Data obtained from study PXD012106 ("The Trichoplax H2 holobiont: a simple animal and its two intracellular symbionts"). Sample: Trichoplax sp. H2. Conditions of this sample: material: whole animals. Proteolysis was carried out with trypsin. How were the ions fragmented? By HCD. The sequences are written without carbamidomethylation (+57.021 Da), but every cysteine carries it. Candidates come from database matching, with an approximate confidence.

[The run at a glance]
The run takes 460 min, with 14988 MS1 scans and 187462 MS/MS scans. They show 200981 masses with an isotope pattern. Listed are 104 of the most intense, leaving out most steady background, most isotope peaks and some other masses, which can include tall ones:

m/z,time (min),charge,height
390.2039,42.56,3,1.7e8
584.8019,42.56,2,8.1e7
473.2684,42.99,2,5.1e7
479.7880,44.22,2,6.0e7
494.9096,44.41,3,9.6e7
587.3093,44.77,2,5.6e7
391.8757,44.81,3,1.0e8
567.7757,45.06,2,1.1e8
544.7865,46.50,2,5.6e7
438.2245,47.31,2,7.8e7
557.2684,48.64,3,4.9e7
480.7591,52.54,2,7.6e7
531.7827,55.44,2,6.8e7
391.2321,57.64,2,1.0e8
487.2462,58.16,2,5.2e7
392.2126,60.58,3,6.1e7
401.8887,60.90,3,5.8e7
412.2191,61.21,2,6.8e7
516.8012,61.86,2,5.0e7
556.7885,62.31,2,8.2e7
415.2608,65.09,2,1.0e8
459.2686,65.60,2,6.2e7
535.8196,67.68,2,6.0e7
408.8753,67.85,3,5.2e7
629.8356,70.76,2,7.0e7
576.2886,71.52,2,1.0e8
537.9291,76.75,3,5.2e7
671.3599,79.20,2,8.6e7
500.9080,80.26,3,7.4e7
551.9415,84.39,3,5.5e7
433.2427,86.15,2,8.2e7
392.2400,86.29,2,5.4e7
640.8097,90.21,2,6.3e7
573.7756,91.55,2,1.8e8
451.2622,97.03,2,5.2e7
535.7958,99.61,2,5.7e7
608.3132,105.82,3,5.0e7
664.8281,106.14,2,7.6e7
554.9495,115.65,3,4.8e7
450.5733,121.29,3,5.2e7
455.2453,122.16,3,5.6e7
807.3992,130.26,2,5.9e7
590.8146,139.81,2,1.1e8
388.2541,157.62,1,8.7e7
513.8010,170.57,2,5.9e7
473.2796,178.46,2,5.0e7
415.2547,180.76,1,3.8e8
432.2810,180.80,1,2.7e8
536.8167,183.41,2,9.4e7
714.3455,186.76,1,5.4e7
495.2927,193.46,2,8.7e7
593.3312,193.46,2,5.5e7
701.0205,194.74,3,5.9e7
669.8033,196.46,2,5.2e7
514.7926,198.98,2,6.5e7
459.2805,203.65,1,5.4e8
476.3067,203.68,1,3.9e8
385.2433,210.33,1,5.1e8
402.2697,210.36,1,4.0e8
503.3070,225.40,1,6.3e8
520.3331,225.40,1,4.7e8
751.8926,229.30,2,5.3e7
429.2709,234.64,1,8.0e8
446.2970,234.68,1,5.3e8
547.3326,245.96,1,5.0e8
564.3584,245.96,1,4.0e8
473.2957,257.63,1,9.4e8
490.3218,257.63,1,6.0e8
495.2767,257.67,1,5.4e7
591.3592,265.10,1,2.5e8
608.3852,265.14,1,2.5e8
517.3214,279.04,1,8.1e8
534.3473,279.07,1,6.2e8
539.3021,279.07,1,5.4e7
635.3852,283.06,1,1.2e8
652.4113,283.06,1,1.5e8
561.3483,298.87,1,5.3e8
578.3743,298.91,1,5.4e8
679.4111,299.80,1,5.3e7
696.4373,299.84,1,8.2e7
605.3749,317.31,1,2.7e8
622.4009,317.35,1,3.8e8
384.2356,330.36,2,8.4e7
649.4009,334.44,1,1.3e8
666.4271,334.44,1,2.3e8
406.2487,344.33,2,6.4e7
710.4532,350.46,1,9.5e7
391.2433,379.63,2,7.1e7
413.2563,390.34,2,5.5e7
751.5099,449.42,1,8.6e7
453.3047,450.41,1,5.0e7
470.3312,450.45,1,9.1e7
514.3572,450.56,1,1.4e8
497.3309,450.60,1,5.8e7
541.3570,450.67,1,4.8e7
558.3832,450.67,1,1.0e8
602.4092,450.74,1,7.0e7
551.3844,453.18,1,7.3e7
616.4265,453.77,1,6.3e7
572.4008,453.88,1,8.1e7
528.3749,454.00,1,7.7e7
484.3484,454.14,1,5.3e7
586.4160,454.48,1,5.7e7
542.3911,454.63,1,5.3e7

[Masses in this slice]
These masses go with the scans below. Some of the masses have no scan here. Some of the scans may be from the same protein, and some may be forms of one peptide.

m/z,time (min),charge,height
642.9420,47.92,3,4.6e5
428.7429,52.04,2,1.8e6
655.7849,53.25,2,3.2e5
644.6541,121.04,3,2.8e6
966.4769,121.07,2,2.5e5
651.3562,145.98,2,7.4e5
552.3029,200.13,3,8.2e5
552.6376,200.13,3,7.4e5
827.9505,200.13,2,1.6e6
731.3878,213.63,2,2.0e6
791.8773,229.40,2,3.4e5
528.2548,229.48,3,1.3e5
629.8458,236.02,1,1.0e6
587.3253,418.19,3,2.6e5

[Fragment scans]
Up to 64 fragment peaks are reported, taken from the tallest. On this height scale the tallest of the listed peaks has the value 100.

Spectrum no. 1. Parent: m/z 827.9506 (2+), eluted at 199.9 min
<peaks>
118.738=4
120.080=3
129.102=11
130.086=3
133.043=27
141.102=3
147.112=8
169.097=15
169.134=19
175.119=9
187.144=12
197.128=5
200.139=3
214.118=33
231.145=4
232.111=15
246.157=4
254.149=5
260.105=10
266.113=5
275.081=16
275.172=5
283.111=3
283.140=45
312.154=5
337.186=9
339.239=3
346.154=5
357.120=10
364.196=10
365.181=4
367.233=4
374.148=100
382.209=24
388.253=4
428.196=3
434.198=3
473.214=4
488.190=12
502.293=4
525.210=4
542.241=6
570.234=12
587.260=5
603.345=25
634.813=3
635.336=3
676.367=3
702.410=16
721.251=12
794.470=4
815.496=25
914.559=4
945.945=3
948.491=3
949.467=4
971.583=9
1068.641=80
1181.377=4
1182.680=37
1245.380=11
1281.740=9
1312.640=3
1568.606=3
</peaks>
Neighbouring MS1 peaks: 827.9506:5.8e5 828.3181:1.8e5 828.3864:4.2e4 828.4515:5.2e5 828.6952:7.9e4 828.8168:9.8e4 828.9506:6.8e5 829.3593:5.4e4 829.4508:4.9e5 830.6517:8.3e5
Peak labels: y1 at 147.112 | y2 at 275.172 | y3 at 388.253 | y4 at 502.293 | y5 at 603.345 | y6 at 702.410 | y7 at 815.496 | y8 at 914.559 | y9 at 971.583 | y10 at 1068.641 | y11 at 1182.680 | y12 at 1281.740 | b2 at 214.118 | b3 at 374.148 | b4 at 473.214 | b5 at 587.260 | y1-18 at 129.102 | y1-17 at 130.086 | b3-17 at 357.120 | b5-17 at 570.234 | a3 at 346.154 | CV-28 internal at 232.111 | PGV internal at 254.149 | CV internal at 260.105 | NC internal at 275.081 | PGVI internal at 367.233 | NCVN internal at 488.190 | C(cam) immonium at 133.043
Candidate: VNCVNPGVIVTNLQK
Conf.: 99%
Source protein: Ketoreductase domain-containing protein (TRIADDRAFT_50287, B3RXK8, Trichoplax adhaerens)

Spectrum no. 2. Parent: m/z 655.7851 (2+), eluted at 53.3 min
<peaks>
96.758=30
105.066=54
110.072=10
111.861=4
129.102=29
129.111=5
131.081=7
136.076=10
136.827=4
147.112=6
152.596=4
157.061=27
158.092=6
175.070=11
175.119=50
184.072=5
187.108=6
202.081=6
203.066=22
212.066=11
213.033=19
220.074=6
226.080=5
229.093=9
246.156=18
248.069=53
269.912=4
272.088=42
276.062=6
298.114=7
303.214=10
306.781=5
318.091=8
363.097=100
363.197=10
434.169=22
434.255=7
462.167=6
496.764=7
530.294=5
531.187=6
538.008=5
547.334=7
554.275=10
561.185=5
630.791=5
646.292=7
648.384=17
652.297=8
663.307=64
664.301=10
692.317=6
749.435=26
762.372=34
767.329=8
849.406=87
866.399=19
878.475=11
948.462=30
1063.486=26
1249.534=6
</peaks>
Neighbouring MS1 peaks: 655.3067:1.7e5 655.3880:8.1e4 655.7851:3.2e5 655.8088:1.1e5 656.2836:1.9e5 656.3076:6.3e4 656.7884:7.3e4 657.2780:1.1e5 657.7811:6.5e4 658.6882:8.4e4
Peak labels: y1 at 175.119 | y3 at 363.197 | y6 at 663.307 | y7 at 762.372 | y8 at 849.406 | y9 at 948.462 | y10 at 1063.486 | b2 at 248.069 | b3 at 363.097 | b4 at 462.167 | y1-17 at 158.092 | b5-18 at 531.187 | a2 at 220.074 | a4 at 434.169 | VS internal at 187.108 | CD internal at 276.062
Candidate: SCDVSVGNETSR
Conf.: 99%
Source protein: Mediator of RNA polymerase II transcription subunit 14 (TRIADDRAFT_52232, B3RM45, Trichoplax adhaerens)
Likely interfering peptide: SDDNETTLMKR, 2+, precursor 655.31. Ions: b2 at 203.066 | y2 at 303.214 | b3 at 318.091 | y3 at 434.255 | y4 at 547.334 | y5 at 648.384 | y6 at 749.435 | y7 at 878.475

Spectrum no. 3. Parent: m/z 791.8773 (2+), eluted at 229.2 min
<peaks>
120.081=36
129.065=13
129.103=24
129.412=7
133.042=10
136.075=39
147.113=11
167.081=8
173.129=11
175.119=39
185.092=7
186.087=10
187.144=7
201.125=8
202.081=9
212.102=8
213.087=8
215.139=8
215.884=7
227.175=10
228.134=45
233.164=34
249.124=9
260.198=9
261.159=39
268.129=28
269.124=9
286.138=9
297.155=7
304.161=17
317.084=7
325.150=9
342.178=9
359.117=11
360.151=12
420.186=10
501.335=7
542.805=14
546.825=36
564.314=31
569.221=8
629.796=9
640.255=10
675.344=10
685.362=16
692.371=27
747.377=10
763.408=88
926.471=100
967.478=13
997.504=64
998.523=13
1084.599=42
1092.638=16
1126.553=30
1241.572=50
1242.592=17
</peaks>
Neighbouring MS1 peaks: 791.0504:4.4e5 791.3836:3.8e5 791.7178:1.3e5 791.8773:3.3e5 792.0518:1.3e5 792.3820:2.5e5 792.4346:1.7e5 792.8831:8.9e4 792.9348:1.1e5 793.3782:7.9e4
Peak labels: y1 at 175.119 | y2 at 304.161 | y4 at 564.314 | y5 at 692.371 | y6 at 763.408 | y7 at 926.471 | y8 at 997.504 | y9 at 1126.553 | y10 at 1241.572 | b3 at 228.134 | b4 at 342.178 | y5-17 at 675.344 | b4-17 at 325.150 | b6-17 at 569.221 | b7-17 at 640.255 | FL-28 internal at 233.164 | FL internal at 261.159 | NDE internal at 359.117 | F immonium at 120.081 | Y immonium at 136.075
Candidate: GGLNDEAYAQFLER
Conf.: 99%
Source protein: Ketoreductase domain-containing protein (TRIADDRAFT_50287, B3RXK8, Trichoplax adhaerens)

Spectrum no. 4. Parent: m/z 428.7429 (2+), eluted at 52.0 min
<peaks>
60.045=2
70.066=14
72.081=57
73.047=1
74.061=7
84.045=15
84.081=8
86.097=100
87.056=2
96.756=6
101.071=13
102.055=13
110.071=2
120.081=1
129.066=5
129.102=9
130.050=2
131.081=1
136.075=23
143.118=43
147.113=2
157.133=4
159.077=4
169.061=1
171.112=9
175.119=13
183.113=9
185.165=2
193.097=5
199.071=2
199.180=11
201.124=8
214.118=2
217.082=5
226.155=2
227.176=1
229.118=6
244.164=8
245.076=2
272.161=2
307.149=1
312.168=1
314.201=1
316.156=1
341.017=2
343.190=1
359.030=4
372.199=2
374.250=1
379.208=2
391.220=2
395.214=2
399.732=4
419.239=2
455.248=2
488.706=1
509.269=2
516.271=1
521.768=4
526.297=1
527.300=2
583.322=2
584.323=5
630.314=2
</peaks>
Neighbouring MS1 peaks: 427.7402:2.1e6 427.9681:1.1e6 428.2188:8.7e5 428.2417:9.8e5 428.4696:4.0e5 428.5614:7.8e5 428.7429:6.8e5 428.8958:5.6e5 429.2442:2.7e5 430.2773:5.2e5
Peak labels: y1 at 175.119 | y3 at 379.208 | y4 at 516.271 | y5 at 630.314 | y6(2+) at 372.199 | b2 at 227.176 | y5-17(2+) at 307.149 | a2 at 199.180 | L/I immonium at 86.097 | N immonium at 87.056 | H immonium at 110.071 | F immonium at 120.081
Candidate: IINHFGR
Conf.: 60%
Source protein: Ketoreductase domain-containing protein (TRIADDRAFT_50287, B3RXK8, Trichoplax adhaerens), if the peptide is right

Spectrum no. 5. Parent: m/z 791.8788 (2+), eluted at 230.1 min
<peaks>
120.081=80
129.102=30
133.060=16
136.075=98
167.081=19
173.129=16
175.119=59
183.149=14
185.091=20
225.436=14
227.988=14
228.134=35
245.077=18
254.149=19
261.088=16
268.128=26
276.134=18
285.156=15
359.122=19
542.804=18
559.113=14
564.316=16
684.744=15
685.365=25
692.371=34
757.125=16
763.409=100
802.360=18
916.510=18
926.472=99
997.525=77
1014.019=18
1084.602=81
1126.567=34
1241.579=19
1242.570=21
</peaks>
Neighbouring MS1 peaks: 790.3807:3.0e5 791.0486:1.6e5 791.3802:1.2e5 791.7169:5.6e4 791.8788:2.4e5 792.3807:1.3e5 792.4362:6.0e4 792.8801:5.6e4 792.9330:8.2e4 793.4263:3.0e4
The same precursor as scan 3. The peaks in common include that scan's b3, y1, y4, y5, y6, y7 and y10.
Peak labels: y1 at 175.119 | y4 at 564.316 | y5 at 692.371 | y6 at 763.409 | y7 at 926.472 | y10 at 1241.579 | b3 at 228.134 | DE internal at 245.077 | QF internal at 276.134 | GLN internal at 285.156 | NDE internal at 359.122 | F immonium at 120.081 | Y immonium at 136.075
Candidate: GGLNDEAYAQFLER
Conf.: 99%
Source protein: Ketoreductase domain-containing protein (TRIADDRAFT_50287, B3RXK8, Trichoplax adhaerens)

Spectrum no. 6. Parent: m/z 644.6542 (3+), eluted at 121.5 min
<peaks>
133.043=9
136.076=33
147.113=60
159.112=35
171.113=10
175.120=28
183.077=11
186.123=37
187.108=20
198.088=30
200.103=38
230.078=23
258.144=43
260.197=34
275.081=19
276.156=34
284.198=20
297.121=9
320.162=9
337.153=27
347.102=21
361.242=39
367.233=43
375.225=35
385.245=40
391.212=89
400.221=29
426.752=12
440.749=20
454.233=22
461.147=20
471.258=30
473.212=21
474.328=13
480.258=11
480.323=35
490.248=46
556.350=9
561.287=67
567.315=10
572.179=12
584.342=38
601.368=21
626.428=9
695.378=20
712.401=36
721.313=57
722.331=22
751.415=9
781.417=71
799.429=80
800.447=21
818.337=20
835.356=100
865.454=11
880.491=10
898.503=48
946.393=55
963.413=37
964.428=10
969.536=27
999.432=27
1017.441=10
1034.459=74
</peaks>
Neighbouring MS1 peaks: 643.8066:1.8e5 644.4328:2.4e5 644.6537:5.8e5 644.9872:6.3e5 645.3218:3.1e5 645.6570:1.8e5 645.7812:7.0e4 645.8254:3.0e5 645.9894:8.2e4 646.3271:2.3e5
Peak labels: y1 at 147.113 | y2 at 276.156 | y3 at 375.225 | y4 at 490.248 | y5 at 561.287 | y6 at 721.313 | y7 at 835.356 | y8 at 963.413 | y9 at 1034.459 | b4 at 471.258 | b5 at 584.342 | b6 at 712.401 | b7 at 799.429 | b7(2+) at 400.221 | b8 at 898.503 | b9 at 969.536 | y2-18 at 258.144 | y7-17 at 818.337 | y8-17 at 946.393 | y8-18(2+) at 473.212 | y9-17 at 1017.441 | b4-17 at 454.233 | b5-17 at 567.315 | b6-17 at 695.378 | b7-18 at 781.417 | b7-18(2+) at 391.212 | b8-18 at 880.491 | b8-18(2+) at 440.749 | SV-28 internal at 159.112 | VA internal at 171.113 | SV internal at 187.108 | AQ internal at 200.103 | DN internal at 230.078 | NC internal at 275.081 | CAD internal at 347.102 | NCAD internal at 461.147 | C(cam) immonium at 133.043
Candidate: KLDNLQSVAQNCADVEK
Conf.: 99%
Source protein: Ketoreductase domain-containing protein (TRIADDRAFT_50287, B3RXK8, Trichoplax adhaerens)

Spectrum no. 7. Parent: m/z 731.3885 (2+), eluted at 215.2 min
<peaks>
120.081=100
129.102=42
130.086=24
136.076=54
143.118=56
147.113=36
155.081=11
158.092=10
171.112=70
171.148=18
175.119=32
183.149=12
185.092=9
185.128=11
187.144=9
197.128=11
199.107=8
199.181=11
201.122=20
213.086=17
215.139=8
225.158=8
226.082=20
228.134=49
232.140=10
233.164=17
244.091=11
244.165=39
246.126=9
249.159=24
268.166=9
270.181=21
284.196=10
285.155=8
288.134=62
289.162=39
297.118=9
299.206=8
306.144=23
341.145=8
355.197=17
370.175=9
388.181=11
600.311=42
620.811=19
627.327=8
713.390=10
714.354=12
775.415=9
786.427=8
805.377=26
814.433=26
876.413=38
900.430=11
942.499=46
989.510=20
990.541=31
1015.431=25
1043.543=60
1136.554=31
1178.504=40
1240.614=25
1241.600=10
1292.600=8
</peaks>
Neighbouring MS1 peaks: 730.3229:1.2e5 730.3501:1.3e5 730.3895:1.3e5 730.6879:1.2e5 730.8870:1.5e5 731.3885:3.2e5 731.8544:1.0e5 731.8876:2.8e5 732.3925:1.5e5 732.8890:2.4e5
Peak labels: y1 at 175.119 | y2 at 232.140 | y3 at 289.162 | y6 at 600.311 | y7 at 713.390 | y8 at 814.433 | y10 at 942.499 | y11 at 1043.543 | b3 at 306.144 | y1-17 at 158.092 | b3-18 at 288.134 | F immonium at 120.081
Candidate: ASFITGATLPVDGGR
Conf.: 99%
Source protein: Ketoreductase domain-containing protein (TRIADDRAFT_50287, B3RXK8, Trichoplax adhaerens)

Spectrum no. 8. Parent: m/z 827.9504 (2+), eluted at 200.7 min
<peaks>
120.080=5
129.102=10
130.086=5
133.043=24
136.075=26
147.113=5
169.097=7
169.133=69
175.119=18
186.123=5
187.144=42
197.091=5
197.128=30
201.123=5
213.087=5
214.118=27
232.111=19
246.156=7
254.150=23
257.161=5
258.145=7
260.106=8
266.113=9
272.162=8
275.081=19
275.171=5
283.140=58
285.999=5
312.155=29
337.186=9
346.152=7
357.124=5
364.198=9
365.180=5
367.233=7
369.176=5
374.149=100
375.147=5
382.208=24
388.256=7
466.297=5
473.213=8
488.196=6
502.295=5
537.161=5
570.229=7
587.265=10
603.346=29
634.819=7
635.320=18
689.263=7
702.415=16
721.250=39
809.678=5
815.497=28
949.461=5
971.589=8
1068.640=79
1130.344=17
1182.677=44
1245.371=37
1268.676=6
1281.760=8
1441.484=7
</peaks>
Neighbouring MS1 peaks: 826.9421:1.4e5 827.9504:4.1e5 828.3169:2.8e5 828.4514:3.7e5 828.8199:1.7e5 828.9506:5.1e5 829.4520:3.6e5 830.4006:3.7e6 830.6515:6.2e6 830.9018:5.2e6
The same precursor as scan 1. Shared peaks include scan 1's y4, y5, y6, y7, y9, y10, y11 and y12.
Peak labels: y1 at 147.113 | y2 at 275.171 | y3 at 388.256 | y4 at 502.295 | y5 at 603.346 | y6 at 702.415 | y7 at 815.497 | y9 at 971.589 | y10 at 1068.640 | y11 at 1182.677 | y12 at 1281.760 | b2 at 214.118 | b3 at 374.149 | b4 at 473.213 | b5 at 587.265 | y1-18 at 129.102 | y1-17 at 130.086 | y2-18 at 257.161 | y2-17 at 258.145 | b2-17 at 197.091 | b3-17 at 357.124 | b5-17 at 570.229 | a2 at 186.123 | a3 at 346.152 | PGV internal at 254.150 | PGVI internal at 367.233 | NCVN internal at 488.196 | C(cam) immonium at 133.043
Candidate: VNCVNPGVIVTNLQK
Conf.: 99%
Source protein: Ketoreductase domain-containing protein (TRIADDRAFT_50287, B3RXK8, Trichoplax adhaerens)

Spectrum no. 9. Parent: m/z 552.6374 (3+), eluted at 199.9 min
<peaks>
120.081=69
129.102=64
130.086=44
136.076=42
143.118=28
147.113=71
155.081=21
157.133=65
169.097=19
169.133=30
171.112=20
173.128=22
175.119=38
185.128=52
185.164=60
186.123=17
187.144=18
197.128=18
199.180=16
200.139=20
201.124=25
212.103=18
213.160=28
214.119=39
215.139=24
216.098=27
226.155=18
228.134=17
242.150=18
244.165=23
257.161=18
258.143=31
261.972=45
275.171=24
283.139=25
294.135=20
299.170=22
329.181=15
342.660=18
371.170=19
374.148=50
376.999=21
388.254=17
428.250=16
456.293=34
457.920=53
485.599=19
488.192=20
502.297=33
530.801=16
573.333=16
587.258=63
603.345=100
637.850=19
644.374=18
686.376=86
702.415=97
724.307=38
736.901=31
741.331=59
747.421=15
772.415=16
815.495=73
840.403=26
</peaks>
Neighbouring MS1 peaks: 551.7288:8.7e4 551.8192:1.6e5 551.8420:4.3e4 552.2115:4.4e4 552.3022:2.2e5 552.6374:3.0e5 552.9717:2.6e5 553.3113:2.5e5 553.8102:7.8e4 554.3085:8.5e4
Peak labels: y1 at 147.113 | y2 at 275.171 | y3 at 388.254 | y4 at 502.297 | y5 at 603.345 | y6 at 702.415 | y7 at 815.495 | b2 at 214.119 | b3 at 374.148 | b5 at 587.258 | b7 at 741.331 | b8 at 840.403 | y1-18 at 129.102 | y1-17 at 130.086 | y2-18 at 257.161 | y2-17 at 258.143 | b7-17 at 724.307 | a2 at 186.123 | TNL internal at 329.181 | IVTN internal at 428.250 | NCVN internal at 488.192
Candidate: VNCVNPGVIVTNLQK as its M+1 isotope
Conf.: 99%
Source protein: Ketoreductase domain-containing protein (TRIADDRAFT_50287, B3RXK8, Trichoplax adhaerens)

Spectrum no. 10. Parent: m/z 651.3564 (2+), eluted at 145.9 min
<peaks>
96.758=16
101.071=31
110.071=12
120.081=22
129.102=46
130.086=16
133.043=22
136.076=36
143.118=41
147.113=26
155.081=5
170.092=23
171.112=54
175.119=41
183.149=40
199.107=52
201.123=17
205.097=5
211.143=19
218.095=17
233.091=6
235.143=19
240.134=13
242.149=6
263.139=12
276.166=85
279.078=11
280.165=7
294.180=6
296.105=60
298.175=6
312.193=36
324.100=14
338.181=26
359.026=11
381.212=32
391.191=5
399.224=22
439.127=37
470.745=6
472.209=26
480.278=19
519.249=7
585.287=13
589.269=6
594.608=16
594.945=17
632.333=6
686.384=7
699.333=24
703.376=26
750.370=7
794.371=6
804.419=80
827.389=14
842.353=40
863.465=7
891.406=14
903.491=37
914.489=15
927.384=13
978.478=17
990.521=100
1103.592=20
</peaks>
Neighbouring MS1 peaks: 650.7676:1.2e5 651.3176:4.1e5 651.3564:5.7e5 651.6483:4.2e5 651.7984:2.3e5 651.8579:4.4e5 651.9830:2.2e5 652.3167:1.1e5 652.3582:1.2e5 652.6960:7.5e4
Peak labels: y1 at 175.119 | y2 at 276.166 | y3 at 391.191 | y4 at 519.249 | y5 at 632.333 | y6 at 703.376 | y7 at 804.419 | y8 at 903.491 | y9 at 990.521 | y10 at 1103.592 | b2 at 199.107 | b3 at 312.193 | b4 at 399.224 | b3-18 at 294.180 | b4-18 at 381.212 | b5-18 at 480.278 | a2 at 171.112 | PI-28 internal at 183.149 | IS internal at 201.123 | PI internal at 211.143 | IQ internal at 242.149 | PIS-18 internal at 280.165 | PIS internal at 298.175 | Q immonium at 101.071
Candidate: TPISVTAIQDTR
Conf.: 99%
Source protein: EGF-like domain-containing protein (TRIADDRAFT_57305, B3RZ28, Trichoplax adhaerens)

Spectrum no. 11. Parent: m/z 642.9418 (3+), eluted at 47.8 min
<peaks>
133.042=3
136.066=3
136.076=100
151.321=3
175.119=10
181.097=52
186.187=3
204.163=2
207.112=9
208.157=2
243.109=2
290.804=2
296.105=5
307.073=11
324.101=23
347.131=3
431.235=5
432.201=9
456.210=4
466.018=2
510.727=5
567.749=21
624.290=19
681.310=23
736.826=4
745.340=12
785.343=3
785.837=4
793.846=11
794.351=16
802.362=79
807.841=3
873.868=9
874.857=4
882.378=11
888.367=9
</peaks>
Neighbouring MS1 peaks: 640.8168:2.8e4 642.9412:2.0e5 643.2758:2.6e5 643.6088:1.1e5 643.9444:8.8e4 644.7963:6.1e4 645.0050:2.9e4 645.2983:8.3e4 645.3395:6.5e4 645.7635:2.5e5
Peak labels: y1 at 175.119 | y3 at 432.201 | y8(2+) at 510.727 | y9(2+) at 567.749 | y10(2+) at 624.290 | y11(2+) at 681.310 | y12(2+) at 745.340 | y13(2+) at 802.362 | y14(2+) at 882.378 | b2 at 324.101 | y12-17(2+) at 736.826 | y13-17(2+) at 793.846 | y14-17(2+) at 873.868 | a2 at 296.105 | NQ internal at 243.109 | C(cam) immonium at 133.042 | Y immonium at 136.076 | y13-17(2+) 13C at 794.351
Candidate: YCNQNLNSCANRPCR
Conf.: 99%
Source protein: EGF-like domain-containing protein (TRIADDRAFT_57305, B3RZ28, Trichoplax adhaerens)

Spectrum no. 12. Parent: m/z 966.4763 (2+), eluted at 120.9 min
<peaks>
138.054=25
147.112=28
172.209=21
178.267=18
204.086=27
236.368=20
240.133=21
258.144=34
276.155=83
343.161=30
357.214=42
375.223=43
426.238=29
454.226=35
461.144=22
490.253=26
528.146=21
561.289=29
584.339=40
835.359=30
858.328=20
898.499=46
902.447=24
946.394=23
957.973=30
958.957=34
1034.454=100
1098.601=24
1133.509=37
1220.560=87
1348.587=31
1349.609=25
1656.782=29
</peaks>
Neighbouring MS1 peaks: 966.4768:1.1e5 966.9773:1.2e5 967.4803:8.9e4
The same neutral mass as scan 6, at another charge. The peaks in common include scan 6's b8, y1, y2, y3, y4, y5, y7 and y9.
Peak labels: y1 at 147.112 | y2 at 276.155 | y3 at 375.223 | y4 at 490.253 | y5 at 561.289 | y7 at 835.359 | y9 at 1034.454 | y10 at 1133.509 | y11 at 1220.560 | b3 at 357.214 | b5 at 584.339 | b8 at 898.499 | b15 at 1656.782 | y2-18 at 258.144 | y8-17 at 946.394 | b4-17 at 454.226 | parent-17(2+) at 957.973 | LDN internal at 343.161 | NCAD internal at 461.144
Candidate: KLDNLQSVAQNCADVEK
Conf.: 99%
Source protein: Ketoreductase domain-containing protein (TRIADDRAFT_50287, B3RXK8, Trichoplax adhaerens)

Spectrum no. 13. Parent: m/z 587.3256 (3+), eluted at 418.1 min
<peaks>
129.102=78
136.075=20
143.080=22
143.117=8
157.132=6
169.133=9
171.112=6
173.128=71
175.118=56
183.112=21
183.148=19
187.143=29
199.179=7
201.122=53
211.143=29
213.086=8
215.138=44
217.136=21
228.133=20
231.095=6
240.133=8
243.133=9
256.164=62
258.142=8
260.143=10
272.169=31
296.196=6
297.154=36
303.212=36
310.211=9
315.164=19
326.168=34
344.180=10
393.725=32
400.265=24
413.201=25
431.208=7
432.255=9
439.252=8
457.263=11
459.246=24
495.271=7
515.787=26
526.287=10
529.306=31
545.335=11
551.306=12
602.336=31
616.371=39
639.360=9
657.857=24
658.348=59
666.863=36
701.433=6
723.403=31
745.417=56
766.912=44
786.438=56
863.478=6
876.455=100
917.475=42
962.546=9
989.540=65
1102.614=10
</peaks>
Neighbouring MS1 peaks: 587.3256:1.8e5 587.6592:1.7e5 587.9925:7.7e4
Peak labels: y1 at 175.118 | y2 at 303.212 | y3 at 432.255 | y4 at 545.335 | y5 at 616.371 | y6 at 745.417 | y7 at 876.455 | y8 at 989.540 | y8(2+) at 495.271 | y9 at 1102.614 | y10(2+) at 602.336 | y11(2+) at 666.863 | y12(2+) at 723.403 | y13(2+) at 766.912 | b3 at 228.133 | b4 at 315.164 | b7 at 658.348 | y11-18(2+) at 657.857 | b4-18 at 297.154 | GL-28 internal at 143.117 | GL internal at 171.112 | LS-28 internal at 173.128 | LS-18 internal at 183.112 | TL-28 internal at 187.143 | LS internal at 201.122 | ET-18 internal at 213.086 | TL internal at 215.138 | ET internal at 231.095 | EK-18 internal at 240.133 | IE internal at 243.133 | EK internal at 258.142 | IET-18 internal at 326.168 | IET internal at 344.180 | SIET internal at 431.208 | IETL internal at 457.263
Candidate: GGLSIETLLMEAIEKR
Conf.: 99%
Source protein: Mediator of RNA polymerase II transcription subunit 14 (TRIADDRAFT_52232, B3RM45, Trichoplax adhaerens)

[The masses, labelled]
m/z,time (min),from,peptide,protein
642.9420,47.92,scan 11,YCNQNLNSCANRPCR,EGF-like domain-containing protein (B3RZ28)
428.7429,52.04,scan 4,IINHFGR (uncertain),"Ketoreductase domain-containing protein (B3RXK8), if the peptide is right"
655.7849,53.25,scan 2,SCDVSVGNETSR,Mediator of RNA polymerase II transcription subunit 14 (B3RM45)
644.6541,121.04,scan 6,KLDNLQSVAQNCADVEK,Ketoreductase domain-containing protein (B3RXK8)
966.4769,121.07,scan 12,KLDNLQSVAQNCADVEK,Ketoreductase domain-containing protein (B3RXK8)
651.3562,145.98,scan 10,TPISVTAIQDTR,EGF-like domain-containing protein (B3RZ28)
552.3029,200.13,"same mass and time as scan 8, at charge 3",VNCVNPGVIVTNLQK,Ketoreductase domain-containing protein (B3RXK8)
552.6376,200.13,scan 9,VNCVNPGVIVTNLQK as its M+1 isotope,Ketoreductase domain-containing protein (B3RXK8)
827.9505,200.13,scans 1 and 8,VNCVNPGVIVTNLQK,Ketoreductase domain-containing protein (B3RXK8)
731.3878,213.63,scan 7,ASFITGATLPVDGGR,Ketoreductase domain-containing protein (B3RXK8)
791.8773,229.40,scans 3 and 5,GGLNDEAYAQFLER,Ketoreductase domain-containing protein (B3RXK8)
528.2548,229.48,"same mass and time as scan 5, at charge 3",GGLNDEAYAQFLER,Ketoreductase domain-containing protein (B3RXK8)
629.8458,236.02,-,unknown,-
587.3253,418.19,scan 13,GGLSIETLLMEAIEKR,Mediator of RNA polymerase II transcription subunit 14 (B3RM45)

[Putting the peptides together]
- Scans 1, 3, 5, 6, 7, 8, 9 and 12: 4 peptides of Ketoreductase domain-containing protein (TRIADDRAFT_50287, B3RXK8, Trichoplax adhaerens). These scans cover residues 39-55, 167-181, 183-196 and 224-238 of its 244 residues. Scan 4 may belong here too.
- Scans 2 and 13: 2 peptides of Mediator of RNA polymerase II transcription subunit 14 (TRIADDRAFT_52232, B3RM45, Trichoplax adhaerens). These scans cover residues 328-343 and 1058-1069 of its 1271 residues.
- Scans 10 and 11: 2 peptides of EGF-like domain-containing protein (TRIADDRAFT_57305, B3RZ28, Trichoplax adhaerens). These scans cover residues 504-518 and 975-986 of its 1091 residues.